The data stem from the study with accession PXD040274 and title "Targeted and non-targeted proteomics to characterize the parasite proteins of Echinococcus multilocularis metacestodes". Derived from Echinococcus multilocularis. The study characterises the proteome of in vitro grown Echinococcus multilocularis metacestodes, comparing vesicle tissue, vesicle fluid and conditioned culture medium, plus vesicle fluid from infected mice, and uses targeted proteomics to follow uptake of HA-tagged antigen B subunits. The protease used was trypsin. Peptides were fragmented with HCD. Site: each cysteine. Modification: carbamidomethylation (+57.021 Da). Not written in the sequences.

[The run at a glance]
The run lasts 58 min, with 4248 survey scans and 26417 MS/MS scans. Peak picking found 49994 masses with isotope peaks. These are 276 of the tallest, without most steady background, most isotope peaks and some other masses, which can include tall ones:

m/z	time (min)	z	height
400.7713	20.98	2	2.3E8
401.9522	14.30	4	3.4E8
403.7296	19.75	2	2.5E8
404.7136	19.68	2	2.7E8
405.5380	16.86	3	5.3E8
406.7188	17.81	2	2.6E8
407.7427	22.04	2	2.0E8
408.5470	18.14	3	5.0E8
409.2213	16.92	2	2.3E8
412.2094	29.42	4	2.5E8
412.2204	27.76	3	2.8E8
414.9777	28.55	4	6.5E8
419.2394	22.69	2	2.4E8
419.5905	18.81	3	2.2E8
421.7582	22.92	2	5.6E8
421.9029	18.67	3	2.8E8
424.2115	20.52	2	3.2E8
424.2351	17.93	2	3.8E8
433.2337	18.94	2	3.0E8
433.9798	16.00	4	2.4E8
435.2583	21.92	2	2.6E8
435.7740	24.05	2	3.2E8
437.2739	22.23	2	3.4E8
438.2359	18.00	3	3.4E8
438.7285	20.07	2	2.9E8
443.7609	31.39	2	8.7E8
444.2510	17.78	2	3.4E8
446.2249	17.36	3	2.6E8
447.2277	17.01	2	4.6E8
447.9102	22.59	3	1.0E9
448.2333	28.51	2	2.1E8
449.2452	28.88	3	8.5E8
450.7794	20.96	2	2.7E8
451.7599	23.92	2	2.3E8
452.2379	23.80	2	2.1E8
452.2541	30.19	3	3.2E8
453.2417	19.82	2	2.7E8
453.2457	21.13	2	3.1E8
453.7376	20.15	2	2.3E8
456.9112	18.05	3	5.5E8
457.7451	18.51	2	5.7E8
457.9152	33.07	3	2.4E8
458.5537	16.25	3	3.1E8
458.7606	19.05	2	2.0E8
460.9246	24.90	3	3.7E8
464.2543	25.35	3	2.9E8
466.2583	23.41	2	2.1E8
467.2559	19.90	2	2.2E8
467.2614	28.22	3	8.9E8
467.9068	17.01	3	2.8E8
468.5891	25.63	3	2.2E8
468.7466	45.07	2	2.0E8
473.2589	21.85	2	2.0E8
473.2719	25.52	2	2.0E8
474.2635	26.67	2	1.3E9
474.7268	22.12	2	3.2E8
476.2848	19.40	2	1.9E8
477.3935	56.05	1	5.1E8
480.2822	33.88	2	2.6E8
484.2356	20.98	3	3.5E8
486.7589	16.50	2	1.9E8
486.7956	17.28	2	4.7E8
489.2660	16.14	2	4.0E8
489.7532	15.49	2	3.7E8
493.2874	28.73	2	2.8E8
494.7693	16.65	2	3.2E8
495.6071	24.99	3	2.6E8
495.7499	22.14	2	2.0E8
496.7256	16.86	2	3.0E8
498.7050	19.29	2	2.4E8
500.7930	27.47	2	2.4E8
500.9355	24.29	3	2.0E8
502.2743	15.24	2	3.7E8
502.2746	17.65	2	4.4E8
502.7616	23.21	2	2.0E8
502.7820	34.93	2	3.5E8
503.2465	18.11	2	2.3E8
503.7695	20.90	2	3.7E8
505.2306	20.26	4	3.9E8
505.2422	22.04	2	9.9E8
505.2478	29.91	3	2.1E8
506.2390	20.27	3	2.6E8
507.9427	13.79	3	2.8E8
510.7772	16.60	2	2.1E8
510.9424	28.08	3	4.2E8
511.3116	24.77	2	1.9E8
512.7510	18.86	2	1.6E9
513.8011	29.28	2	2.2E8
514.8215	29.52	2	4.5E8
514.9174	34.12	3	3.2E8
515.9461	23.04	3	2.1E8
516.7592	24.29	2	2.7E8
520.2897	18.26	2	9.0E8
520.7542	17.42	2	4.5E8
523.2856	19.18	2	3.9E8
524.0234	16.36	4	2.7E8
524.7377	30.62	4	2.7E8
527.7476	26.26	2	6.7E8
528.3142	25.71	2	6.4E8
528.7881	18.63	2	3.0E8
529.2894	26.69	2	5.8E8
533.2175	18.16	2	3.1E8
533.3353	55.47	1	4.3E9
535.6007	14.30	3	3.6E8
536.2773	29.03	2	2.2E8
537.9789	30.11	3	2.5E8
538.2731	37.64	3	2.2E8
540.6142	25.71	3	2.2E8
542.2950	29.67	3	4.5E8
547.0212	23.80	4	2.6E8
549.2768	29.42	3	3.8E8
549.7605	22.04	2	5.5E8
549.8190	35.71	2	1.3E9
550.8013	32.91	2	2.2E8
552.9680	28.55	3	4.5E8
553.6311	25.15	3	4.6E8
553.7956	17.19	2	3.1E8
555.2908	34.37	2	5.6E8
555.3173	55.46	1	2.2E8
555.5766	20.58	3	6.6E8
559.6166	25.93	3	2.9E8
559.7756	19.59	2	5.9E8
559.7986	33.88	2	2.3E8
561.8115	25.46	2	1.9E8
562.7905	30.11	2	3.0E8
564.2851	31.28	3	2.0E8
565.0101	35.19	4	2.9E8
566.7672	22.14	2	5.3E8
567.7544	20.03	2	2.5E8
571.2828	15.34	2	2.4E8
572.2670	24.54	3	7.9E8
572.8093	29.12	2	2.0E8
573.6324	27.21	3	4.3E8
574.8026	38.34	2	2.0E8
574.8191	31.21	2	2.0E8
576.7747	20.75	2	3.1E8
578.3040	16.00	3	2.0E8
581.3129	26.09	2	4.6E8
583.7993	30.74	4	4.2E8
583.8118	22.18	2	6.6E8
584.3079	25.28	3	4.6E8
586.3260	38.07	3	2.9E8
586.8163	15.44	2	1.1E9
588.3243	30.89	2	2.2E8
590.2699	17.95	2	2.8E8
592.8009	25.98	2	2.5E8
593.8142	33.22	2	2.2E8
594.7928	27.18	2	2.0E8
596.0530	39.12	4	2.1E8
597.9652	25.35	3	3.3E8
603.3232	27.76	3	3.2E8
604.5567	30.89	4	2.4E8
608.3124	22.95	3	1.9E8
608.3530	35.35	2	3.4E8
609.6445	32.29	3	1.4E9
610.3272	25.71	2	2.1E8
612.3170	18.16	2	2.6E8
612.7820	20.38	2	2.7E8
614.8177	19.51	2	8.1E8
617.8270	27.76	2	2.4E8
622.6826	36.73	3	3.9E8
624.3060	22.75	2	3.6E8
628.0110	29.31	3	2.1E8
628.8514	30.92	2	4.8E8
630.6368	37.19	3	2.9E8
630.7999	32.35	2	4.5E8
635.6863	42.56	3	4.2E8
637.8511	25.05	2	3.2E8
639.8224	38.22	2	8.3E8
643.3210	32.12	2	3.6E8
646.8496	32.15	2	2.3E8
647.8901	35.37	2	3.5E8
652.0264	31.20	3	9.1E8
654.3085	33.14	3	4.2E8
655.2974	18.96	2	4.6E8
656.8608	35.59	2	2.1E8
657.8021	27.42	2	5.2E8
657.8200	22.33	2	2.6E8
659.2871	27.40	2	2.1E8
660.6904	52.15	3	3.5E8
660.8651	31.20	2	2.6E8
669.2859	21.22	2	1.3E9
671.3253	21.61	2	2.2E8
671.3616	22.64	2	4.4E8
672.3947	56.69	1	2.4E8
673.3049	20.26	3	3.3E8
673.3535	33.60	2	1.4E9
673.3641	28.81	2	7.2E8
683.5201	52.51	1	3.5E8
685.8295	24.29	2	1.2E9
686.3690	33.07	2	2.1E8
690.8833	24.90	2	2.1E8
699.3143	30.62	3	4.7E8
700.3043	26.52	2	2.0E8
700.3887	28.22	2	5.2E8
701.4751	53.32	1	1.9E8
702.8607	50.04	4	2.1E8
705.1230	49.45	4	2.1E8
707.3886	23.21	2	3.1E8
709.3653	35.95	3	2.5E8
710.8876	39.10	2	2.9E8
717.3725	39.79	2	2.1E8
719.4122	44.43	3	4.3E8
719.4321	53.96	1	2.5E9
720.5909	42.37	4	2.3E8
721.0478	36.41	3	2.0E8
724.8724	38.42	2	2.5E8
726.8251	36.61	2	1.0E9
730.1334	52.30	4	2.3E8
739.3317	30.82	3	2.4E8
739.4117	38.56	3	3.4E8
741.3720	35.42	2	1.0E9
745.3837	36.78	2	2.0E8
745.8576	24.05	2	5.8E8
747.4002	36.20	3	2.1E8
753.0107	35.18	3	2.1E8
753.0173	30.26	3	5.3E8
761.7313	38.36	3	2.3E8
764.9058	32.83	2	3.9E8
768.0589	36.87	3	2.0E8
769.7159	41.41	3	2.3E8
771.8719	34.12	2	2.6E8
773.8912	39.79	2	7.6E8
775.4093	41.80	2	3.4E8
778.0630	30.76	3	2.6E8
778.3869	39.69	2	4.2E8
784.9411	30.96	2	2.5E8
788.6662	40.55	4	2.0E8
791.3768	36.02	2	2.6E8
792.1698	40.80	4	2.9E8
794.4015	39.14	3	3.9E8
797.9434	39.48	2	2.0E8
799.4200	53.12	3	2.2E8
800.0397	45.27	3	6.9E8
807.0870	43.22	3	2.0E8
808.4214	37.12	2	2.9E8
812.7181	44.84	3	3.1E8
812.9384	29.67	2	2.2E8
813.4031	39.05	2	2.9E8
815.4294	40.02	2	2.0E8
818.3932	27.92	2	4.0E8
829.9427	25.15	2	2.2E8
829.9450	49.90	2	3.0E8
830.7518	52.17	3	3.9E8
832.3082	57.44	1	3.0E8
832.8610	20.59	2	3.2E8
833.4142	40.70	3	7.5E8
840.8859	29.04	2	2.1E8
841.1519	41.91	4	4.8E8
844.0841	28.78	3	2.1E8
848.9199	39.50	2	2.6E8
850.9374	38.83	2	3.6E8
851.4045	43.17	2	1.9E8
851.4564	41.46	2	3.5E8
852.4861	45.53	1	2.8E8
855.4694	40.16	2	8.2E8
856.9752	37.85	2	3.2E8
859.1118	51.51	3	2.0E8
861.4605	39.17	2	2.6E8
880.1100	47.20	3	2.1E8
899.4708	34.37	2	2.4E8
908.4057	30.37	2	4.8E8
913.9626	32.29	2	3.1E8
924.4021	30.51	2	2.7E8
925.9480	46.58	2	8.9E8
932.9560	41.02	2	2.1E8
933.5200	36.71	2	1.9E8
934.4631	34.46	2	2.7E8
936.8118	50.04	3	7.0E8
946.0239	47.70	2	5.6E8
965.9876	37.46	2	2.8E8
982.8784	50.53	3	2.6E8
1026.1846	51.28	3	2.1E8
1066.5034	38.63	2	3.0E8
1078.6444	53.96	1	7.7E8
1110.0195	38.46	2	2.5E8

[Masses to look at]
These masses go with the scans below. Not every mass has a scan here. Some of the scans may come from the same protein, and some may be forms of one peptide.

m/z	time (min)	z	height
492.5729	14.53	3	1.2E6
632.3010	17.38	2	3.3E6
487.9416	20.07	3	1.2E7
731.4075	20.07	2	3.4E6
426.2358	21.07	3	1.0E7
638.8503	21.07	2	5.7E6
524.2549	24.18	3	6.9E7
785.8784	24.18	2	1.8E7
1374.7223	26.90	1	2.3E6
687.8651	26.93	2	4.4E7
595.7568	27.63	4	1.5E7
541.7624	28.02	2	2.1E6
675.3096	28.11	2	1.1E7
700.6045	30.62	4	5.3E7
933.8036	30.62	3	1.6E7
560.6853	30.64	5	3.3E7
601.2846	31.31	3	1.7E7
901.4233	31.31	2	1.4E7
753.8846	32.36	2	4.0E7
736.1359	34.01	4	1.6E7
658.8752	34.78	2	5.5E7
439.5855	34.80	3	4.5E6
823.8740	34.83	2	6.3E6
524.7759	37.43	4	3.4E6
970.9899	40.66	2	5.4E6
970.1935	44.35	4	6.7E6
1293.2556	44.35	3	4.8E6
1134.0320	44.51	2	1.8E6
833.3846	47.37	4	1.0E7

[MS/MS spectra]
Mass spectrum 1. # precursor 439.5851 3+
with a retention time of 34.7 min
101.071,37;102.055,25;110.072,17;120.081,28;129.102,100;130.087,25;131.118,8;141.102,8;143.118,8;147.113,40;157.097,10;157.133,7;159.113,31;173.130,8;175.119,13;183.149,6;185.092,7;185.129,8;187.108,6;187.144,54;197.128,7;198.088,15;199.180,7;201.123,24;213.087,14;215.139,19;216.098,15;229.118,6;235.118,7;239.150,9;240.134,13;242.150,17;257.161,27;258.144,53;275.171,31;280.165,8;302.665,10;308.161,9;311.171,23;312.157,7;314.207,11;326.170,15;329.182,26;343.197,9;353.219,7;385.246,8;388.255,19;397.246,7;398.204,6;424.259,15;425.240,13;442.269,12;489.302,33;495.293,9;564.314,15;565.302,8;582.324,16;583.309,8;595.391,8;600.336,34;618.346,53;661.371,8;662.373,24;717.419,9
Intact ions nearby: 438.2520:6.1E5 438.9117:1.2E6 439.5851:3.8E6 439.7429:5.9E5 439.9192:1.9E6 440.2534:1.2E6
Assigned peaks:
  101.071 a1+
  102.055 imm(E)
  129.102 y1-H2O+
  130.087 y1-NH3+
  147.113 y1+
  157.133 LA-CO internal
  159.113 SV-CO internal
  173.130 SL-CO internal
  185.129 LA internal
  187.108 SV internal
  187.144 TL-CO internal
  197.128 TL-H2O internal
  198.088 b2-H2O+
  201.123 SL internal
  215.139 TL internal
  216.098 b2+
  229.118 VE internal
  242.150 LQ internal
  257.161 y2-H2O+
  258.144 y2-NH3+
  275.171 y2+
  311.171 b3-H2O+
  312.157 b3-NH3+
  314.207 SLL internal
  329.182 b3+
  343.197 TLQ internal
  385.246 SLLA internal
  388.255 y3+
  424.259 b4-H2O+
  425.240 b4-NH3+
  442.269 b4+
  489.302 y4+
  495.293 b5-H2O+
  582.324 b6-H2O+
  583.309 b6-NH3+
  600.336 b6+
  618.346 y5+
  717.419 y6+
Match: QSLLASVETLQK (prob. 99%)

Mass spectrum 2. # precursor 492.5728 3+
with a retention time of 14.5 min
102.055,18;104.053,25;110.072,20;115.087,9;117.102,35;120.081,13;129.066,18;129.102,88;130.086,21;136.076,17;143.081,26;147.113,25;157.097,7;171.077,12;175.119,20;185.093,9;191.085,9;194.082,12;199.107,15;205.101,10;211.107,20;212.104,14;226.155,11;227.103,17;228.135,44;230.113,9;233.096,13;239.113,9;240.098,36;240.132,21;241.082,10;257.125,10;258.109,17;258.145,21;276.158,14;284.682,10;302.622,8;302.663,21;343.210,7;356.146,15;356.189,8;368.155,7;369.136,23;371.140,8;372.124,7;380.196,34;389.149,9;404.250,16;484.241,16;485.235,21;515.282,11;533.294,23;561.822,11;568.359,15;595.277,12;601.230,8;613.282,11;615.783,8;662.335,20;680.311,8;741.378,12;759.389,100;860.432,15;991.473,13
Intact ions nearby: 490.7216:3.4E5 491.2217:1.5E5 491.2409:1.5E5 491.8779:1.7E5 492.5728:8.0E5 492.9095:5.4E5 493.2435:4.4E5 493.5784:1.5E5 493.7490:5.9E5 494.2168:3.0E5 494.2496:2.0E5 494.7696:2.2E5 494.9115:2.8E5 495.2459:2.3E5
Assigned peaks:
  102.055 imm(E)
  104.053 imm(M)
  129.102 y1-H2O+
  130.086 y1-NH3+
  147.113 y1+
  199.107 TP internal
  205.101 MT-CO internal
  211.107 b2-NH3+
  227.103 PE internal
  228.135 b2+
  230.113 QE-CO internal
  233.096 MT internal
  240.098 QE-H2O internal
  257.125 QQ internal
  258.109 QE internal
  258.145 y2-H2O+
  276.158 y2+
  356.146 PEE internal
  356.189 b3+
  371.140 QEM-H2O internal
  380.196 y6++
  389.149 QEM internal
  404.250 y3+
  484.241 PEEK internal
  485.235 b4+
  515.282 y4-H2O+
  533.294 y4+
  613.282 PEEKE internal
  615.783 y10-H2O++
  662.335 y5+
  680.311 y11-NH3++
  741.378 y6-H2O+
  759.389 y6+
  860.432 y7+
  991.473 y8+
Match: VQQEMTPEEKEK (prob. 99%)

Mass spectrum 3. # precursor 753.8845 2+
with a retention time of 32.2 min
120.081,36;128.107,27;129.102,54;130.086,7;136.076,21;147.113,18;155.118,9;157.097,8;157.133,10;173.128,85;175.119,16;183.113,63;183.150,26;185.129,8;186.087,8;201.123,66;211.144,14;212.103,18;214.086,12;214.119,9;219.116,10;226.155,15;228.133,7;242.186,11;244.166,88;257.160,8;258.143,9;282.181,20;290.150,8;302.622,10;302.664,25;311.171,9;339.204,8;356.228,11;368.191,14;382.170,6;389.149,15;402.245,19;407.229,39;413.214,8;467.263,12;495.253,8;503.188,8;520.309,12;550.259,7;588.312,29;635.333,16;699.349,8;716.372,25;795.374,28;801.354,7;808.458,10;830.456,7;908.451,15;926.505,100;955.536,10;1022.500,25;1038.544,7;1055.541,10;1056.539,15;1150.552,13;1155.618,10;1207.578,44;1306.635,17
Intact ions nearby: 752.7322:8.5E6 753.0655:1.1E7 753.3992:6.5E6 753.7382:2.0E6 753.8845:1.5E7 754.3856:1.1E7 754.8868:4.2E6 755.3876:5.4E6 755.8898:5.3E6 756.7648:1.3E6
Assigned peaks:
  129.102 y1-H2O+
  130.086 y1-NH3+
  136.076 imm(Y)
  147.113 y1+
  157.097 VG internal
  173.128 a2+
  183.113 b2-H2O+
  186.087 AN internal
  201.123 b2+
  214.119 VGG internal
  226.155 y2-H2O+
  228.133 NL internal
  244.166 y2+
  258.143 TVG internal
  282.181 b3-H2O+
  339.204 b4-H2O+
  389.149 LCD internal
  407.229 y3+
  467.263 b6-H2O+
  503.188 NLCD internal
  520.309 y4+
  635.333 y5+
  795.374 y6+
  908.451 y7+
  1022.500 y8+
  1150.552 y10+
  1207.578 y11+
  1306.635 y12+
Match: VTVGGANLCDIYPK (prob. 99%)
Likely interfering peptide: LKNPNVAAFM(ox)VEPIQGEAGVR [z=3] - y1+ 175.119, b2+ 242.186, b3+ 356.228, y4+ 402.245, y6+ 588.312, y7+ 716.372, y9+ 926.505, b9+ 955.536, y10+ 1055.541

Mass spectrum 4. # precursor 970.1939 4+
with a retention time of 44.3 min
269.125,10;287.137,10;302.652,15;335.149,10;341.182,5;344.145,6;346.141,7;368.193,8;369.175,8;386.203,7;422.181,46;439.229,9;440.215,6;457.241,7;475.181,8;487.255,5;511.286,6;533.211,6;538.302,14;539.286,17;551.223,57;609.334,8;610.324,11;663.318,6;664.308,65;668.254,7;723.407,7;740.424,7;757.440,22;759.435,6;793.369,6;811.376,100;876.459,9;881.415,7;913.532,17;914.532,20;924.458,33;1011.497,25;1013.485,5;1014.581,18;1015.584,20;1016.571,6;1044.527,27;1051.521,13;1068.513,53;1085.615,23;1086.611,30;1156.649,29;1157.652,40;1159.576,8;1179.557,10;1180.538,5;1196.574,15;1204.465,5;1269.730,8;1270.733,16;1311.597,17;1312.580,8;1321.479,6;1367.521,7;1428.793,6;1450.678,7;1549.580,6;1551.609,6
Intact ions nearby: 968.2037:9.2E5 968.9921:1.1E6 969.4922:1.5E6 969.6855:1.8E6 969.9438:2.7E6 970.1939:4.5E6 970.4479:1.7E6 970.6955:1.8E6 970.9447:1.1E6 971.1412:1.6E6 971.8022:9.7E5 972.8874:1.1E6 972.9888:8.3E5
Assigned peaks:
  269.125 ANT-H2O internal
  287.137 ANT internal
  335.149 y2+
  344.145 DID internal
  346.141 VMD internal
  386.203 ANTV internal
  422.181 y3+
  439.229 b5-H2O+
  440.215 b5-NH3+
  457.241 b5+
  533.211 y4-H2O+
  538.302 b6-H2O+
  539.286 b6-NH3+
  551.223 y4+
  609.334 b7-H2O+
  610.324 b7-NH3+
  664.308 y5+
  723.407 b8-NH3+
  740.424 b8+
  793.369 y6-H2O+
  811.376 y6+
  924.458 y7+
  1011.497 y8+
  1068.513 y9+
  1196.574 y10+
  1311.597 y11+
Match: GIANTVALYDIDEDRCNGEVMDLDQGSLFLESCR picked at isotope +2 (prob. 60%); or GIANTVALYDIDEDRCN(deam)GEVMDLDQGSLFLESCR picked at isotope +1 (prob. 25%)
The 1 Da shift has two readings: isotope or deamidation.

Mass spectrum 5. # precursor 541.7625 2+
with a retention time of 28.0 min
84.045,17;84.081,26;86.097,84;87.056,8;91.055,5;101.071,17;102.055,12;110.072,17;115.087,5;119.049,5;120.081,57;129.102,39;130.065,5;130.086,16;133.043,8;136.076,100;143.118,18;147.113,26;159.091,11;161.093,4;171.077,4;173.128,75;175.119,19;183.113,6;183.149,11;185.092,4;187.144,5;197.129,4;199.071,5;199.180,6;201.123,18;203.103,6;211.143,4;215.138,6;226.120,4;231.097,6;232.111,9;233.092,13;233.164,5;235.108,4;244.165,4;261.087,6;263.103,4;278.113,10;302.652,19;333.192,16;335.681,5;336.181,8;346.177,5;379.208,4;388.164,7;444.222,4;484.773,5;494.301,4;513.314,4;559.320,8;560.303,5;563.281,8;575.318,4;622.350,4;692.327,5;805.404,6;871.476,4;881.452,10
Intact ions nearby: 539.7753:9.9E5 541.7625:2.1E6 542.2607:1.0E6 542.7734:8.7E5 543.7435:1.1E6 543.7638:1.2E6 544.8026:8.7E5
Assigned peaks:
  84.045 imm(E-H2O)
  84.081 imm(K-NH3)
  86.097 imm(L/I)
  87.056 imm(N)
  102.055 imm(E)
  129.102 y1-H2O+
  130.086 y1-NH3+
  136.076 imm(Y)
  147.113 y1+
  159.091 imm(W)
  261.087 b2-NH3+
  278.113 b2+
  333.192 y2+
  444.222 y3-H2O+
  563.281 y4+
  692.327 y5+
  805.404 y6+
Match: YNLETEWK (prob. 99%)

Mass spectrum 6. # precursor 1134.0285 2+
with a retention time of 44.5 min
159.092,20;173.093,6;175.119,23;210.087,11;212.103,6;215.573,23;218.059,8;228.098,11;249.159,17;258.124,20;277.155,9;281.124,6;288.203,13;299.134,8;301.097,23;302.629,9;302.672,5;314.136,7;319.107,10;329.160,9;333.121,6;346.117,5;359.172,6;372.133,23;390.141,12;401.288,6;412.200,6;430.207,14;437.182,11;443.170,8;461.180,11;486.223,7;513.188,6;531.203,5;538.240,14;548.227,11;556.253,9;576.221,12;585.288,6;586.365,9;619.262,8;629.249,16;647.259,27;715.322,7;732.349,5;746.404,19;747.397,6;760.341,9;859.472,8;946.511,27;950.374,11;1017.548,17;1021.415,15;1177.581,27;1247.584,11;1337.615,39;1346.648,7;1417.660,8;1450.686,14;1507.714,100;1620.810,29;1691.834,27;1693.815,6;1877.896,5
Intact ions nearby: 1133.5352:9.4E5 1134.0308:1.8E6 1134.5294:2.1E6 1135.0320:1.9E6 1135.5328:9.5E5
Assigned peaks:
  159.092 imm(W)
  173.093 TA internal
  175.119 y1+
  218.059 b2+
  258.124 AW internal
  288.203 y2+
  301.097 b3-H2O+
  319.107 b3+
  329.160 AWA internal
  333.121 CTA internal
  346.117 CNA internal
  359.172 TAW internal
  372.133 b4-H2O+
  390.141 b4+
  401.288 y3+
  430.207 TAWA internal
  548.227 a5+
  576.221 b5+
  586.365 y5+
  619.262 a6+
  629.249 b6-H2O+
  647.259 b6+
  732.349 a7+
  746.404 y6+
  760.341 b7+
  859.472 y7+
  946.511 y8+
  1017.548 y9+
  1177.581 y10+
  1337.615 y11+
  1450.686 y12+
  1507.714 y13+
  1620.810 y14+
  1691.834 y15+
  1877.896 y16+
Match: GCTAWAIGLCCASLCNAILR (prob. 99%)

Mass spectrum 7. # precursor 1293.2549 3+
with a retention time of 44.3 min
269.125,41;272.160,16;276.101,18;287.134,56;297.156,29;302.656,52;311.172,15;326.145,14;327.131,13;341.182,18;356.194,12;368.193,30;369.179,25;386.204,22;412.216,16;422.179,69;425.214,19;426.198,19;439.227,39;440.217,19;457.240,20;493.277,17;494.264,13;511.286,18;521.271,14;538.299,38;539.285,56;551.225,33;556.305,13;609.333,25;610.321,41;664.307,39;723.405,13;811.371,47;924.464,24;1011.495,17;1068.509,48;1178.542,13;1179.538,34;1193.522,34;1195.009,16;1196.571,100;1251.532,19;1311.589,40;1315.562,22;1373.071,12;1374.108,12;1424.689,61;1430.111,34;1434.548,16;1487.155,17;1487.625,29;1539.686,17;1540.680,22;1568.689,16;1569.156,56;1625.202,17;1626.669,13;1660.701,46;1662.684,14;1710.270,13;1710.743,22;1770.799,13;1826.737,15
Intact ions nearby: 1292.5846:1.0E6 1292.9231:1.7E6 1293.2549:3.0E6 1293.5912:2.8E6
Assigned peaks:
  269.125 ANT-H2O internal
  272.160 TVA internal
  287.134 ANT internal
  356.194 b4+
  386.204 ANTV internal
  422.179 y3+
  439.227 b5-H2O+
  440.217 b5-NH3+
  457.240 b5+
  538.299 b6-H2O+
  539.285 b6-NH3+
  551.225 y4+
  556.305 b6+
  609.333 b7-H2O+
  610.321 b7-NH3+
  664.307 y5+
  723.405 b8-NH3+
  811.371 y6+
  924.464 y7+
  1011.495 y8+
  1068.509 y9+
  1178.542 y10-H2O+
  1179.538 y10-NH3+
  1193.522 y20++
  1196.571 y10+
  1311.589 y11+
  1315.562 y22++
  1373.071 y23++
  1424.689 y12+
  1487.155 y25++
  1539.686 y13+
  1540.680 y13+ M+1
  1568.689 y26++
  1625.202 y27++
  1660.701 y28++
  1710.270 y29++
Match: GIANTVALYDIDEDRCNGEVMDLDQGSLFLESCR picked at isotope +2 (prob. 85%); or GIANTVALYDIDEDRCN(deam)GEVMDLDQGSLFLESCR picked at isotope +1 (prob. 15%)
The 1 Da shift has two readings: isotope or deamidation.

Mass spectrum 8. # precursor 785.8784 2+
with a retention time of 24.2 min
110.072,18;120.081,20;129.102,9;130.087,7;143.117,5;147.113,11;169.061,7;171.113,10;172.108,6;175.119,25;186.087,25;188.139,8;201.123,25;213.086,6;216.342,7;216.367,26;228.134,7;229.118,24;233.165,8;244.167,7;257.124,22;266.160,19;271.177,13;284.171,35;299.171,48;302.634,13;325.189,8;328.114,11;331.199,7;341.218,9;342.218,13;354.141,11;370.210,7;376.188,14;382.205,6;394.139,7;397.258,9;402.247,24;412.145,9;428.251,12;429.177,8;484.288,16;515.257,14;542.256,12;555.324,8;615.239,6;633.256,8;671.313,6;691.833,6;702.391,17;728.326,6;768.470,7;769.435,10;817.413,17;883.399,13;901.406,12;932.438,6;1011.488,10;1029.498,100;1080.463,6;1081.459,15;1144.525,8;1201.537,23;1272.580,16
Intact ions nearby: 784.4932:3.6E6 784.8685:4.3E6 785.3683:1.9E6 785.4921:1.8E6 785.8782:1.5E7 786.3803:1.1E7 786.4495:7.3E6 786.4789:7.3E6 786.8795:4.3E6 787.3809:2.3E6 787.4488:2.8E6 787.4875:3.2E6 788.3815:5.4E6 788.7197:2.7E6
Assigned peaks:
  110.072 imm(H)
  120.081 imm(F)
  129.102 y1-H2O+
  130.087 y1-NH3+
  143.117 a2+
  147.113 y1+
  171.113 b2+
  186.087 GQ internal
  201.123 SI internal
  213.086 DP internal
  257.124 GQA internal
  266.160 y2-H2O+
  271.177 a3+
  284.171 y2+
  299.171 b3+
  328.114 DPD internal
  370.210 b4+
  397.258 y3+
  484.288 y4+
  515.257 y9++
  542.256 b6+
  555.324 y5+
  702.391 y6+
  817.413 y7+
  932.438 y8+
  1011.488 y9-H2O+
  1029.498 y9+
  1144.525 y10+
  1201.537 y11+
  1272.580 y12+
Match: IGQAGDPDDFASIHK (prob. 99%)

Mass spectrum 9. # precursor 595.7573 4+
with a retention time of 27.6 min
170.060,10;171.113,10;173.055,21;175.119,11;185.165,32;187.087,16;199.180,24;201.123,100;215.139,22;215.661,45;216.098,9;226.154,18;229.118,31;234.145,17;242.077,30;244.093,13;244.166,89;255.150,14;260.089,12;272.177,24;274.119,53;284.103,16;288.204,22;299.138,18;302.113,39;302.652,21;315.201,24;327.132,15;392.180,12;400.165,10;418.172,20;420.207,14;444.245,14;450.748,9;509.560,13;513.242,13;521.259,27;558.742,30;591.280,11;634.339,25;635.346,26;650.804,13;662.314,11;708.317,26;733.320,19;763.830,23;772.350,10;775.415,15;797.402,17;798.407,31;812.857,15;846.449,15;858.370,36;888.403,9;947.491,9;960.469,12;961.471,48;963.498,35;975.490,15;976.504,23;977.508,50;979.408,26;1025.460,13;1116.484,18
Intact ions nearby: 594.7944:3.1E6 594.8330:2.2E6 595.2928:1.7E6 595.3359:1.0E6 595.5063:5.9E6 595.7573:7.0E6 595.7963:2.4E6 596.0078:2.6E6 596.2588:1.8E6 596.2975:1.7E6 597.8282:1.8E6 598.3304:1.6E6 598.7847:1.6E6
Assigned peaks: nothing assigned
Match: unassigned

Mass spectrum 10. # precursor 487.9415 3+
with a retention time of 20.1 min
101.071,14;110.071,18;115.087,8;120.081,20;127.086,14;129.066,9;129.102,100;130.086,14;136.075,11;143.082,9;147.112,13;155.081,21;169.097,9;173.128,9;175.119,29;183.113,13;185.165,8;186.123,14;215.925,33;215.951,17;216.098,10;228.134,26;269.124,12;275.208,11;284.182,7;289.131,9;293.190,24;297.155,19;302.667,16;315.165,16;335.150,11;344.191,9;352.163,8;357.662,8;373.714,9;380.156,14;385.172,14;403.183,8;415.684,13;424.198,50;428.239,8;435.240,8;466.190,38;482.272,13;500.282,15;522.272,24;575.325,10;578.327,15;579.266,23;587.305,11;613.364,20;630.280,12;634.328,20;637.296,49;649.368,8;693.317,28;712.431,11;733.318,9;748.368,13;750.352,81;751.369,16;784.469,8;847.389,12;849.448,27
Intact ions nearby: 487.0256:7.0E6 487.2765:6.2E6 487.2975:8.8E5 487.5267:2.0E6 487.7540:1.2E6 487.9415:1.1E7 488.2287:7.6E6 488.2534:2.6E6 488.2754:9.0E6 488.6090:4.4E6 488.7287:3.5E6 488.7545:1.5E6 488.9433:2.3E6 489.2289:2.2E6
Assigned peaks:
  129.102 y1-H2O+
  130.086 y1-NH3+
  147.112 y1+
  169.097 b2-NH3+
  186.123 b2+
  275.208 y2+
  435.240 y3+
  500.282 b5+
  522.272 y4+
  613.364 b6+
  637.296 y5+
  712.431 b7+
  849.448 y7+
Match: GKLNSIVLDSCKK (prob. 99%)

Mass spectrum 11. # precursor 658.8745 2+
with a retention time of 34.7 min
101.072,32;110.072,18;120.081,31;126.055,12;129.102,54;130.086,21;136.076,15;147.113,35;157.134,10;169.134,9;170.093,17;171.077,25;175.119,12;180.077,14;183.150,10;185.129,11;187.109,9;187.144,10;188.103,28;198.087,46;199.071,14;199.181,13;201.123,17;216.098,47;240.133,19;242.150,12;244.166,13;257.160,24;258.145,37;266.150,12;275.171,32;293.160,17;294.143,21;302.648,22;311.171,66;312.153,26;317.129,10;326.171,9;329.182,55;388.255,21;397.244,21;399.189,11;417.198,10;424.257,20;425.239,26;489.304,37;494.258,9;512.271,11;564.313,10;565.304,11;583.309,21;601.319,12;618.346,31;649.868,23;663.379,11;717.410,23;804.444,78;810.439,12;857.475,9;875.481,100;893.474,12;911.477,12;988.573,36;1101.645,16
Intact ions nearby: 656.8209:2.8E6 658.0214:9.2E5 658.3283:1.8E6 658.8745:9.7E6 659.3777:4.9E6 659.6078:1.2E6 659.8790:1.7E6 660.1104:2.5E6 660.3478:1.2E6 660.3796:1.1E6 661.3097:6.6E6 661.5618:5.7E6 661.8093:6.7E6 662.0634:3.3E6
Same neutral mass as scan 1, in a different charge state and at about the same time. Shared peaks include scan 1's b2+, b3+, y1+, y2+, y3+, y4+, y5+ and y6+.
Assigned peaks:
  101.072 a1+
  129.102 y1-H2O+
  130.086 y1-NH3+
  147.113 y1+
  157.134 LA-CO internal
  185.129 LA internal
  187.109 SV internal
  188.103 a2+
  198.087 b2-H2O+
  199.071 b2-NH3+
  201.123 SL internal
  216.098 b2+
  242.150 LQ internal
  257.160 y2-H2O+
  258.145 y2-NH3+
  275.171 y2+
  311.171 b3-H2O+
  312.153 b3-NH3+
  329.182 b3+
  388.255 y3+
  417.198 SVET internal
  424.257 b4-H2O+
  425.239 b4-NH3+
  489.304 y4+
  583.309 b6-NH3+
  601.319 y5-NH3+
  618.346 y5+
  649.868 prec-H2O++
  717.410 y6+
  804.444 y7+
  810.439 b8-H2O+
  857.475 y8-H2O+
  875.481 y8+
  911.477 b9-H2O+
  988.573 y9+
  1101.645 y10+
Match: QSLLASVETLQK (prob. 99%)

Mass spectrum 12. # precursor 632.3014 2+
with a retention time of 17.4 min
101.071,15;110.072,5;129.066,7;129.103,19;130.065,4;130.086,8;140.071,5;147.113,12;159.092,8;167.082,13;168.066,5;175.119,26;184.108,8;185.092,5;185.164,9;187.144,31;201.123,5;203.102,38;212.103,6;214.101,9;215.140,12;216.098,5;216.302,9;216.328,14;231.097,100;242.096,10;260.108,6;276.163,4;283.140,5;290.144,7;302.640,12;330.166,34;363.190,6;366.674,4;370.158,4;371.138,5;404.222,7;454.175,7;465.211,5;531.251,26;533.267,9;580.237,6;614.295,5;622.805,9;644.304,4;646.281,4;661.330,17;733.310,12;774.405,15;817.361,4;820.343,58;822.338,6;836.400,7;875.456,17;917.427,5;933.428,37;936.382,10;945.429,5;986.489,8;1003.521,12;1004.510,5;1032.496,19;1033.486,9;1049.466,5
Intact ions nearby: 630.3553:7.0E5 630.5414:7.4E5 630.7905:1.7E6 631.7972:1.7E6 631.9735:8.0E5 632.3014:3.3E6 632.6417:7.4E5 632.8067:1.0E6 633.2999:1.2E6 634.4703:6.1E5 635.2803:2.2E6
Assigned peaks:
  101.071 imm(Q)
  129.103 y1-H2O+
  130.086 y1-NH3+
  147.113 y1+
  187.144 a2+
  215.140 b2+
  465.211 y4+
  580.237 y5+
  822.338 y7+
  936.382 y8+
  1049.466 y9+
Match: TLLNNQDGCTK (prob. 90%)

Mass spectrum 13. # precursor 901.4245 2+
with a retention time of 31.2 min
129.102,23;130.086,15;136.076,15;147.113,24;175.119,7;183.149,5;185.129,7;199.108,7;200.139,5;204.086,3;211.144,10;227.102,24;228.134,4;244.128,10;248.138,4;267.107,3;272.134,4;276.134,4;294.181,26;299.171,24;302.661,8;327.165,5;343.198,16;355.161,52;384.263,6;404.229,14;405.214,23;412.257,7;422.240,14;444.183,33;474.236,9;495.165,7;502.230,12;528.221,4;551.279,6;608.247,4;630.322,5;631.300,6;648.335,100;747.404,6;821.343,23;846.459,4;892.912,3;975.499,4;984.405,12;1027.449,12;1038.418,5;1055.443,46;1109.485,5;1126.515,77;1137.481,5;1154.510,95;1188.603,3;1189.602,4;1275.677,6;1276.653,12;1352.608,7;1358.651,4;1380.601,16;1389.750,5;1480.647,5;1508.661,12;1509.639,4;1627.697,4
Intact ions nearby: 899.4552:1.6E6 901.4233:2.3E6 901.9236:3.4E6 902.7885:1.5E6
Assigned peaks:
  129.102 y1-H2O+
  130.086 y1-NH3+
  136.076 imm(Y)
  147.113 y1+
  199.108 PE-CO internal
  227.102 PE internal
  248.138 QF-CO internal
  272.134 b2+
  276.134 QF internal
  294.181 y2+
  355.161 PEQ internal
  404.229 y3-H2O+
  405.214 y3-NH3+
  422.240 y3+
  444.183 b4+
  502.230 PEQF internal
  528.221 b9++
  551.279 y4+
  630.322 y5-H2O+
  648.335 y5+
  747.404 y6+
  821.343 b7+
  892.912 prec-NH3++
  984.405 b8+
  1027.449 a9+
  1038.418 b9-NH3+
  1055.443 b9+
  1126.515 a10+
  1137.481 b10-NH3+
  1154.510 b10+
  1352.608 a12+
  1358.651 y11+
  1380.601 b12+
  1508.661 b13+
Match: RDGDFTEYAVPEQFK (prob. 99%)

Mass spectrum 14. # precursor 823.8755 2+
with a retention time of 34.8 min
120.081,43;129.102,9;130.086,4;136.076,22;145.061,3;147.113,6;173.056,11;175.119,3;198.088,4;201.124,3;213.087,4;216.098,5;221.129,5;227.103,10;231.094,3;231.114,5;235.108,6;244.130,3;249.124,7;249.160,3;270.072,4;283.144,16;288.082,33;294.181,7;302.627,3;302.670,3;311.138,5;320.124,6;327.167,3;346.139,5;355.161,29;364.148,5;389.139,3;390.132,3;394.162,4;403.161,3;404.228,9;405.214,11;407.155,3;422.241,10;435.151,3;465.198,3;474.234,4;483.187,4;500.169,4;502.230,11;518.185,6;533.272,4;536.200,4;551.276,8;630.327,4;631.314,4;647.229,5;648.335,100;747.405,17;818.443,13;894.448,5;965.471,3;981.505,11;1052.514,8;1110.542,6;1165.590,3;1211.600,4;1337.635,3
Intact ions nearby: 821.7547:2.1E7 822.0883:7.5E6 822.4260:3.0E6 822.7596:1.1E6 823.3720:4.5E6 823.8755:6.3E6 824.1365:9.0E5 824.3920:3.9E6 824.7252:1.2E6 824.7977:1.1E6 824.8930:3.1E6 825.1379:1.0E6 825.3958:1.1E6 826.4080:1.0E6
Assigned peaks:
  120.081 imm(F)
  129.102 y1-H2O+
  130.086 y1-NH3+
  136.076 imm(Y)
  145.061 a2+
  147.113 y1+
  173.056 b2+
  221.129 FT-CO internal
  227.103 PE internal
  231.114 FT-H2O internal
  235.108 YA internal
  249.124 FT internal
  270.072 b3-H2O+
  288.082 b3+
  294.181 y2+
  320.124 GDF internal
  346.139 DFT-H2O internal
  355.161 PEQ internal
  364.148 DFT internal
  394.162 TEY internal
  404.228 y3-H2O+
  405.214 y3-NH3+
  407.155 a4+
  422.241 y3+
  435.151 b4+
  465.198 TEYA internal
  502.230 PEQF internal
  518.185 b5-H2O+
  533.272 y4-H2O+
  536.200 b5+
  630.327 y5-H2O+
  631.314 y5-NH3+
  647.229 b6-H2O+
  648.335 y5+
  747.405 y6+
  818.443 y7+
  981.505 y8+
  1110.542 y9+
  1211.600 y10+
Match: DGDFTEYAVPEQFK picked at isotope +1 (prob. 99%)

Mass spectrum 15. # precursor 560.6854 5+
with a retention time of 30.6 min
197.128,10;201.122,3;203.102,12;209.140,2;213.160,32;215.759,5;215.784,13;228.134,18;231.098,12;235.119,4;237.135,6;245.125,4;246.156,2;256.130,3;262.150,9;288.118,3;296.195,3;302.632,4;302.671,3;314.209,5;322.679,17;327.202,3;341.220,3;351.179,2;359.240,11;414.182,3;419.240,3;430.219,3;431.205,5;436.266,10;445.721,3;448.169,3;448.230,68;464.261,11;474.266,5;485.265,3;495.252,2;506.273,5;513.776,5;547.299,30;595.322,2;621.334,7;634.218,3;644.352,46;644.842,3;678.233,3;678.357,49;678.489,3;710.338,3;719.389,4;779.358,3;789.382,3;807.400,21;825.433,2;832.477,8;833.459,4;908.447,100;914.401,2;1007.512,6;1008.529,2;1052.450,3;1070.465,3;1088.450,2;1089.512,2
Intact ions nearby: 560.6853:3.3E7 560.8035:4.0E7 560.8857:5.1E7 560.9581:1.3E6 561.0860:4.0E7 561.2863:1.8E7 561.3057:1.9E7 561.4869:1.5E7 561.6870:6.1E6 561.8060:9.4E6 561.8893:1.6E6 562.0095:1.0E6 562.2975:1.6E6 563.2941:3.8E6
Assigned peaks:
  228.134 b2+
  245.125 y2-NH3+
  256.130 PSA internal
  262.150 y2+
  296.195 VPV internal
  322.679 y5++
  327.202 b3+
  351.179 NVH internal
  430.219 y3-H2O+
  431.205 y3-NH3+
  436.266 a4+
  448.230 y3+
  464.261 b4+
  485.265 b9++
  506.273 PSAIH internal
  513.776 b10++
  547.299 y4+
  644.352 y5+
  644.842 b12++
  719.389 b7+
  832.477 b8+
  1008.529 b10-H2O+
Match: LNVHPSAIHGYVVGEHGDSSVPVWSR (prob. 99%)
Likely interfering peptide: LVTEGFDLAR [z=2] - b2+ 213.160, y2+ 246.156, b3+ 314.209, y3+ 359.240, y4+ 474.266, y5+ 621.334, y6+ 678.357, y7+ 807.400, y8+ 908.447, y9+ 1007.512

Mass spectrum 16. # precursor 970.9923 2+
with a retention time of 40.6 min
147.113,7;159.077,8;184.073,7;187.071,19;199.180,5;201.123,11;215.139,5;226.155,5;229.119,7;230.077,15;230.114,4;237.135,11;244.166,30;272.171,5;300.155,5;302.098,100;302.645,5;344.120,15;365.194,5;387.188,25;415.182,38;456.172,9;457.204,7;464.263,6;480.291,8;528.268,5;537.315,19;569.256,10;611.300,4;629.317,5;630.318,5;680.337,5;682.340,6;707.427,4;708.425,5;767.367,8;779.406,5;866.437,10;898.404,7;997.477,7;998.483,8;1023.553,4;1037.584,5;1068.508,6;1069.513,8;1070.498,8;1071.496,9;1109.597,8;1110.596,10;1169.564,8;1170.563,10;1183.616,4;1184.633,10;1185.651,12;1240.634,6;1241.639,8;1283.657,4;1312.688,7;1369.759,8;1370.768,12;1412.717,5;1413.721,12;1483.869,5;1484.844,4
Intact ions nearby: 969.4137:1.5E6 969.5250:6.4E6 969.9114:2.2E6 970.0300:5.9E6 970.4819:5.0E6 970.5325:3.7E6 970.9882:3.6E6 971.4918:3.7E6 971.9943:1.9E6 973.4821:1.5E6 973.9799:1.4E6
Assigned peaks:
  147.113 y1+
  159.077 a2+
  187.071 b2+
  226.155 y2-H2O+
  244.166 y2+
  300.155 ADI internal
  302.098 b3+
  365.194 NIH internal
  387.188 a4+
  415.182 b4+
  464.263 VNIH internal
  480.291 y4+
  528.268 b5+
  611.300 b6-H2O+
  629.317 b6+
  630.318 b6+ M+1
  682.340 b7-H2O+
  707.427 y6+
  708.425 y6+ M+1
  1109.597 y10+
  1110.596 y10+ M+1
  1240.634 y11+
  1241.639 y11+ M+1
  1412.717 y13+
  1413.721 y13+ M+1
Match: DADIITAMSSEVNIHVPK picked at isotope +1 (prob. 99%)

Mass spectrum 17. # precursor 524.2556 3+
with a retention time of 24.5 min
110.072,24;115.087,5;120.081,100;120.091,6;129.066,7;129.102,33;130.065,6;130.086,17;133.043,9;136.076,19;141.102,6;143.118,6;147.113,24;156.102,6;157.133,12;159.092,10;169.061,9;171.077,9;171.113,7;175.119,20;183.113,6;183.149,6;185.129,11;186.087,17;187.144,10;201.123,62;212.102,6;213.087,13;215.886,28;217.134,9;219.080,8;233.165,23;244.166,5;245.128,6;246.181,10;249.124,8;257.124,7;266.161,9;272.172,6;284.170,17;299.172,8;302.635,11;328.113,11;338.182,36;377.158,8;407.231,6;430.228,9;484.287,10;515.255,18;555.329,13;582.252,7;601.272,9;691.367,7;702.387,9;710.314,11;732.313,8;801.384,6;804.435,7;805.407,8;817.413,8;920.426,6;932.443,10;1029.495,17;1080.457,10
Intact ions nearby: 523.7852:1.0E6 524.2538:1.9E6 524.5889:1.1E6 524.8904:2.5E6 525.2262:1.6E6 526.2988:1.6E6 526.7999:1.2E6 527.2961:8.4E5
Same neutral mass as scan 8, in a different charge state and at about the same time. Recurring here: that scan's y2+, y4+, y5+, y6+, y7+, y8+, y9+ and y9++.
Assigned peaks:
  110.072 imm(H)
  120.081 imm(F)
  129.102 y1-H2O+
  130.086 y1-NH3+
  143.118 a2+
  147.113 y1+
  171.113 b2+
  257.124 GQA internal
  266.161 y2-H2O+
  284.170 y2+
  299.172 b3+
  328.113 DPD internal
  338.182 SIH internal
  484.287 y4+
  515.255 y9++
  555.329 y5+
  601.272 y11++
  702.387 y6+
  817.413 y7+
  932.443 y8+
  1029.495 y9+
Match: IGQAGDPDDFASIHK (prob. 99%)

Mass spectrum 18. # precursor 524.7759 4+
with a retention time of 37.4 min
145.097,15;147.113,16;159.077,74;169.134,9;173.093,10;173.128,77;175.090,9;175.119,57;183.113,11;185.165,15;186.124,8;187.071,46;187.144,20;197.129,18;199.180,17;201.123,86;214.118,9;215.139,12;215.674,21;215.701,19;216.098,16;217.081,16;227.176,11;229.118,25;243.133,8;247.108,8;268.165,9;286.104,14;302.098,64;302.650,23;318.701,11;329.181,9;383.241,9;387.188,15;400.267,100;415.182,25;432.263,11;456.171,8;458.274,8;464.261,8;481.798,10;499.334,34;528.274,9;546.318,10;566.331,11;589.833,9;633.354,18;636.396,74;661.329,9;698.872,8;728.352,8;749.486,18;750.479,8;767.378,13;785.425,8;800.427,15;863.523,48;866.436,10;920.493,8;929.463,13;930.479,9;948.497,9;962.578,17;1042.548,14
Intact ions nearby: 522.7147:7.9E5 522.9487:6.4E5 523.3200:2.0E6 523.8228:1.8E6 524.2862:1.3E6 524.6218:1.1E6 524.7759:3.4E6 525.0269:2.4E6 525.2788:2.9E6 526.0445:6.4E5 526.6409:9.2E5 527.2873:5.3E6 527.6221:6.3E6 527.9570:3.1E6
Assigned peaks:
  145.097 TA-CO internal
  159.077 a2+
  169.134 VP-CO internal
  173.093 TA internal
  175.119 y1+
  186.124 VN-CO internal
  187.071 b2+
  187.144 IT-CO internal
  197.129 VP internal
  199.180 II-CO internal
  201.123 DI-CO internal
  214.118 VN internal
  215.139 IT internal
  217.081 SE internal
  227.176 II internal
  229.118 DI internal
  302.098 b3+
  318.701 y5++
  383.241 y3-NH3+
  387.188 a4+
  400.267 y3+
  415.182 b4+
  432.263 y7++
  464.261 VNIH internal
  481.798 y8++
  499.334 y4+
  528.274 b5+
  546.318 y9++
  589.833 y10++
  633.354 y11++
  636.396 y5+
  698.872 y12++
  749.486 y6+
  863.523 y7+
  962.578 y8+
Match: DADIITAMSSEVNIHVPKR (prob. 99%)

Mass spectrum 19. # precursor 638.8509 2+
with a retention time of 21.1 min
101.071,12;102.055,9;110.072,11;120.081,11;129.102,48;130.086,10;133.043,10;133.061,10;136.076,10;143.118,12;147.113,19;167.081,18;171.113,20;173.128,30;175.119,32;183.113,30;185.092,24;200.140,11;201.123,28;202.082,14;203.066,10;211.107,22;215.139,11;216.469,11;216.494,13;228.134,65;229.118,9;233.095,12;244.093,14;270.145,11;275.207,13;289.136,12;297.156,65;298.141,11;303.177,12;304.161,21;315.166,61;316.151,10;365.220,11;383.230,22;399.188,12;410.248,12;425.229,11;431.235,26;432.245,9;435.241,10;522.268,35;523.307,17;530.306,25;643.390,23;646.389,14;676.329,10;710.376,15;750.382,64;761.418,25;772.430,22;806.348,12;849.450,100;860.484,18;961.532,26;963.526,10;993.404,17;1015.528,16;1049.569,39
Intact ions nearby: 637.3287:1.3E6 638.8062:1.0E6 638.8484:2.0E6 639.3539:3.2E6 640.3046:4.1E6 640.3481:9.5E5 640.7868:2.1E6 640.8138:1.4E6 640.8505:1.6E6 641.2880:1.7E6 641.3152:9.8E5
Compared with scan 10, this peptide measures about 185.12 Da lighter. The peaks in common include that scan's y1+, y2+, y3+, y4+ and y7+. Moved by the same mass: that scan's b5+ to 315.166 (b3+ here).
Assigned peaks:
  129.102 y1-H2O+
  130.086 y1-NH3+
  133.043 imm(C(cam))
  147.113 y1+
  173.128 SI-CO internal
  183.113 SI-H2O internal
  200.140 a2+
  201.123 SI internal
  202.082 NS internal
  203.066 DS internal
  211.107 b2-NH3+
  228.134 b2+
  229.118 LD internal
  275.207 y2+
  297.156 b3-H2O+
  298.141 b3-NH3+
  315.166 b3+
  316.151 LDS internal
  425.229 y7++
  435.241 y3+
  522.268 y4+
  750.382 y6+
  849.450 y7+
  1049.569 y9+
Match: LNSIVLDSCKK (prob. 99%)

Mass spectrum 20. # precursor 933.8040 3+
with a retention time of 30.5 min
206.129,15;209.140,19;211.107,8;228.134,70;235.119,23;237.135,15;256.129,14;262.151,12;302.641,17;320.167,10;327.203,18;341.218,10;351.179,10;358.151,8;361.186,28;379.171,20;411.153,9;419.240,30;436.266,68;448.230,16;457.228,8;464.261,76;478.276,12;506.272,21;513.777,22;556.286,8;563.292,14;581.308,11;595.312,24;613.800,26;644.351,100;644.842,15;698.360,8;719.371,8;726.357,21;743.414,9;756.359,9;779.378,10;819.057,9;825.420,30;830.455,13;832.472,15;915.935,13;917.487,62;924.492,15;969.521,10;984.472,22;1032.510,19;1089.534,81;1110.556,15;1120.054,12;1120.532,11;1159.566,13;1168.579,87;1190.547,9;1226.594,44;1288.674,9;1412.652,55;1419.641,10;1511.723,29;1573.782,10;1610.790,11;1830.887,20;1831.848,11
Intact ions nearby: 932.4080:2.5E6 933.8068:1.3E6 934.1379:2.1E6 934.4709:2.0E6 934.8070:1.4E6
The same neutral mass as scan 15, at another charge and at about the same time. Recurring here: scan 15's b3+, b4+, b8+, b10++, b12++, y2+, y3+ and y5+.
Assigned peaks:
  209.140 VH-CO internal
  211.107 b2-NH3+
  228.134 b2+
  235.119 HP internal
  237.135 VH internal
  256.129 PSA internal
  262.151 y2+
  327.203 b3+
  351.179 NVH internal
  358.151 HGY internal
  436.266 a4+
  448.230 y3+
  464.261 b4+
  506.272 PSAIH internal
  513.777 b10++
  563.292 PSAIHG internal
  595.312 b11++
  613.800 y11++
  644.351 y5+
  644.842 b12++
  719.371 b7+
  743.414 y6+
  756.359 y14++
  830.455 y7+
  832.472 b8+
  915.935 y17++
  917.487 y8+
  969.521 b9+
  984.472 y18++
  1032.510 y9+
  1089.534 y10+
  1120.054 y21++
  1159.566 y22-H2O++
  1168.579 y22++
  1226.594 y11+
  1288.674 b12+
  1412.652 y13+
  1511.723 y14+
  1610.790 y15+
  1830.887 y17+
Match: LNVHPSAIHGYVVGEHGDSSVPVWSR (prob. 99%)

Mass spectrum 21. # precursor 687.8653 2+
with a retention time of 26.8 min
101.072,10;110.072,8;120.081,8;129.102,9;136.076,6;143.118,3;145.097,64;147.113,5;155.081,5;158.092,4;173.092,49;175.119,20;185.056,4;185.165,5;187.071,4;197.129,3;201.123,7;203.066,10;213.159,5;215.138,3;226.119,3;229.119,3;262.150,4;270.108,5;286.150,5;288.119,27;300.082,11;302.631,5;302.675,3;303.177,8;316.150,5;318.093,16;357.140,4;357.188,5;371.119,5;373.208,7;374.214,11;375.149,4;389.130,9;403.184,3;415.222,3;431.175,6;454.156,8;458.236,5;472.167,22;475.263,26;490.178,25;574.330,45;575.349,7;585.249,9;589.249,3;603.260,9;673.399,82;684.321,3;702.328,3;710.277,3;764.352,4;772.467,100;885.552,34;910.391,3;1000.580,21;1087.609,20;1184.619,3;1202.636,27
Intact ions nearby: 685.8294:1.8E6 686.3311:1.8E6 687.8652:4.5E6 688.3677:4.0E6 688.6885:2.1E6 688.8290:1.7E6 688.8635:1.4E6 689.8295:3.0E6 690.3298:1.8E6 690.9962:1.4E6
Assigned peaks:
  145.097 a2+
  155.081 b2-H2O+
  158.092 y1-NH3+
  173.092 b2+
  175.119 y1+
  185.056 DS-H2O internal
  185.165 IV-CO internal
  187.071 AD internal
  201.123 VT internal
  203.066 DS internal
  213.159 IV internal
  229.119 DI internal
  270.108 b3-H2O+
  286.150 y3-NH3+
  288.119 b3+
  300.082 DSD-H2O internal
  303.177 y3+
  316.150 SDI internal
  318.093 DSD internal
  357.140 b4-H2O+
  357.188 y4-NH3+
  374.214 y4+
  375.149 b4+
  389.130 ADSD internal
  415.222 SDIV internal
  431.175 DSDI internal
  458.236 y5-NH3+
  472.167 b5-H2O+
  475.263 y5+
  490.178 b5+
  574.330 y6+
  585.249 b6-H2O+
  603.260 b6+
  673.399 y7+
  684.321 b7-H2O+
  702.328 b7+
  772.467 y8+
  885.552 y9+
  1000.580 y10+
  1087.609 y11+
  1184.619 y12-H2O+
  1202.636 y12+
Match: TADSDIVVVTAGAR (prob. 99%)

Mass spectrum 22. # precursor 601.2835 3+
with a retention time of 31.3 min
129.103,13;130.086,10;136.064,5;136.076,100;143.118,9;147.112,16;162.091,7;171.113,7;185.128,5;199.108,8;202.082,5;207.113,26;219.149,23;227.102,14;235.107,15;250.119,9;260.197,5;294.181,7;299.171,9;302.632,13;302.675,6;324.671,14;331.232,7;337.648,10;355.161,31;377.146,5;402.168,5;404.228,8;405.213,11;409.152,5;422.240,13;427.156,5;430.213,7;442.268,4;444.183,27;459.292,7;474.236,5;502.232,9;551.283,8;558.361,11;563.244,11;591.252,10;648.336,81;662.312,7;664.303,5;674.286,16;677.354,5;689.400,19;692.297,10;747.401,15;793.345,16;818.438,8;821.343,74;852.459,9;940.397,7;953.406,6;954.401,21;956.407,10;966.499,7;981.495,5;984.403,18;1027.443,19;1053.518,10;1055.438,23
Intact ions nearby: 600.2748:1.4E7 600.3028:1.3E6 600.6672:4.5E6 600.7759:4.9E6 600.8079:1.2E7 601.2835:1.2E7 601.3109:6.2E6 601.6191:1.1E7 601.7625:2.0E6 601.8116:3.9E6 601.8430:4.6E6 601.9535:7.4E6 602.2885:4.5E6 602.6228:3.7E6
Same neutral mass as scan 13, at another charge and at about the same time. The peaks in common include scan 13's b8+, b9+, y1+, y2+, y3+, y4+, y5+ and y6+.
Assigned peaks:
  129.103 y1-H2O+
  130.086 y1-NH3+
  136.076 imm(Y)
  143.118 AV-CO internal
  147.112 y1+
  171.113 AV internal
  199.108 PE-CO internal
  207.113 YA-CO internal
  227.102 PE internal
  235.107 YA internal
  294.181 y2+
  324.671 y5++
  337.648 b6-H2O++
  355.161 PEQ internal
  402.168 b7-H2O++
  404.228 y3-H2O+
  405.213 y3-NH3+
  422.240 y3+
  427.156 b4-NH3+
  444.183 b4+
  502.232 PEQF internal
  551.283 y4+
  591.252 b5+
  648.336 y5+
  664.303 a6+
  674.286 b6-H2O+
  692.297 b6+
  747.401 y6+
  793.345 a7+
  818.438 y7+
  821.343 b7+
  956.407 a8+
  981.495 y8+
  984.403 b8+
  1027.443 a9+
  1055.438 b9+
Match: RDGDFTEYAVPEQFK (prob. 99%)

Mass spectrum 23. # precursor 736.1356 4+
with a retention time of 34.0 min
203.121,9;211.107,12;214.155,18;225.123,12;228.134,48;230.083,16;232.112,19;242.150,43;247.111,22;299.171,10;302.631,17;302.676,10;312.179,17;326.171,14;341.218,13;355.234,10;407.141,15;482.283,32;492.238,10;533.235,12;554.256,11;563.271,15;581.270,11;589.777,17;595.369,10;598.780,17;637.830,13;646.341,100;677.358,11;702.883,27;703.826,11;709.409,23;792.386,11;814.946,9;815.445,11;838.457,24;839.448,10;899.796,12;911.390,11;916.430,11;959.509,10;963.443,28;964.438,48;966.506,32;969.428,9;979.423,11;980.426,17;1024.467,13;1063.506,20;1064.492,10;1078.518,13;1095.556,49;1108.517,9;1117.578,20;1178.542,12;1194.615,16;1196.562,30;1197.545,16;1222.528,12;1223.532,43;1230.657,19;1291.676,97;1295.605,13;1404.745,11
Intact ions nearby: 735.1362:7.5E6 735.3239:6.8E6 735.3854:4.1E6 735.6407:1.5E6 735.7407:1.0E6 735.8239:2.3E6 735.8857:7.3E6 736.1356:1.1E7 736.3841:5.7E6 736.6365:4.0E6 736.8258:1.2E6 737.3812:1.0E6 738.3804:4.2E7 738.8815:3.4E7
Assigned peaks: nothing assigned
Match: no peptide assigned

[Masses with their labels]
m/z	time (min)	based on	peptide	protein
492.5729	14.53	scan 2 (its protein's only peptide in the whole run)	VQQEMTPEEKEK	Vacuolar protein sorting associated protein 13A (A0A068Y6L9) (rests on one peptide)
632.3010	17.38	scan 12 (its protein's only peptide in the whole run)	TLLNNQDGCTK	Formin (A0A068YDK5) (rests on one peptide)
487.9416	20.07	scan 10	GKLNSIVLDSCKK	Adenylyl cyclase-associated protein (A0A068YG57)
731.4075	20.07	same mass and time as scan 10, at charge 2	GKLNSIVLDSCKK	Adenylyl cyclase-associated protein (A0A068YG57)
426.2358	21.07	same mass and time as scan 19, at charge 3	LNSIVLDSCKK	Adenylyl cyclase-associated protein (A0A068YG57)
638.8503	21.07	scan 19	LNSIVLDSCKK	Adenylyl cyclase-associated protein (A0A068YG57)
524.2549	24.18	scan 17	IGQAGDPDDFASIHK	L-lactate dehydrogenase (U6HPC6)
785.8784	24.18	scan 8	IGQAGDPDDFASIHK	L-lactate dehydrogenase (U6HPC6)
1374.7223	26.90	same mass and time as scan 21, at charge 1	TADSDIVVVTAGAR	L-lactate dehydrogenase (U6HPC6)
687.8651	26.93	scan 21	TADSDIVVVTAGAR	L-lactate dehydrogenase (U6HPC6)
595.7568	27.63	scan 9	unlabelled	-
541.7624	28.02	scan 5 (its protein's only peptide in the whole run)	YNLETEWK	Dynamin-like GTPase OPA1, mitochondrial (A0A087W299) (rests on one peptide)
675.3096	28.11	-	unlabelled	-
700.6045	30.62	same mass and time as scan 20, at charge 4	LNVHPSAIHGYVVGEHGDSSVPVWSR	L-lactate dehydrogenase (U6HPC6)
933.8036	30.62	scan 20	LNVHPSAIHGYVVGEHGDSSVPVWSR	L-lactate dehydrogenase (U6HPC6)
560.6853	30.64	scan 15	LNVHPSAIHGYVVGEHGDSSVPVWSR	L-lactate dehydrogenase (U6HPC6)
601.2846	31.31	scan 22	RDGDFTEYAVPEQFK	Adenylyl cyclase-associated protein (A0A068YG57)
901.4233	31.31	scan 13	RDGDFTEYAVPEQFK	Adenylyl cyclase-associated protein (A0A068YG57)
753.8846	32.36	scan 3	VTVGGANLCDIYPK	L-lactate dehydrogenase (U6HPC6)
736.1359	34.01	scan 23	unlabelled	-
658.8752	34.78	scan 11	QSLLASVETLQK	L-lactate dehydrogenase (U6HPC6)
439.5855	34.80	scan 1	QSLLASVETLQK	L-lactate dehydrogenase (U6HPC6)
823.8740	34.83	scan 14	DGDFTEYAVPEQFK picked at isotope +1	Adenylyl cyclase-associated protein (A0A068YG57)
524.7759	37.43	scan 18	DADIITAMSSEVNIHVPKR	Adenylyl cyclase-associated protein (A0A068YG57)
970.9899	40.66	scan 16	DADIITAMSSEVNIHVPK picked at isotope +1	Adenylyl cyclase-associated protein (A0A068YG57)
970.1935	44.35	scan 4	GIANTVALYDIDEDRCNGEVMDLDQGSLFLESCR picked at isotope +2 (uncertain)	L-lactate dehydrogenase (U6HPC6)
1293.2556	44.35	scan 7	GIANTVALYDIDEDRCNGEVMDLDQGSLFLESCR picked at isotope +2	L-lactate dehydrogenase (U6HPC6)
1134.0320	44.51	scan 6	GCTAWAIGLCCASLCNAILR	L-lactate dehydrogenase (U6HPC6)
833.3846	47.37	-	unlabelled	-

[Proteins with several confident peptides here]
- Scans 1, 3, 4, 6, 7, 8, 11, 15, 17, 20 and 21: 7 peptides of L-lactate dehydrogenase (U6HPC6). These scans cover residues 42-75, 83-96, 175-229, 243-262 and 311-322 of its 329 residues.
- Scans 10, 13, 14, 16, 18, 19 and 22: 6 peptides of Adenylyl cyclase-associated protein (EmuJ_000897100, A0A068YG57). These scans cover residues 345-357 and 406-438 of its 470 residues.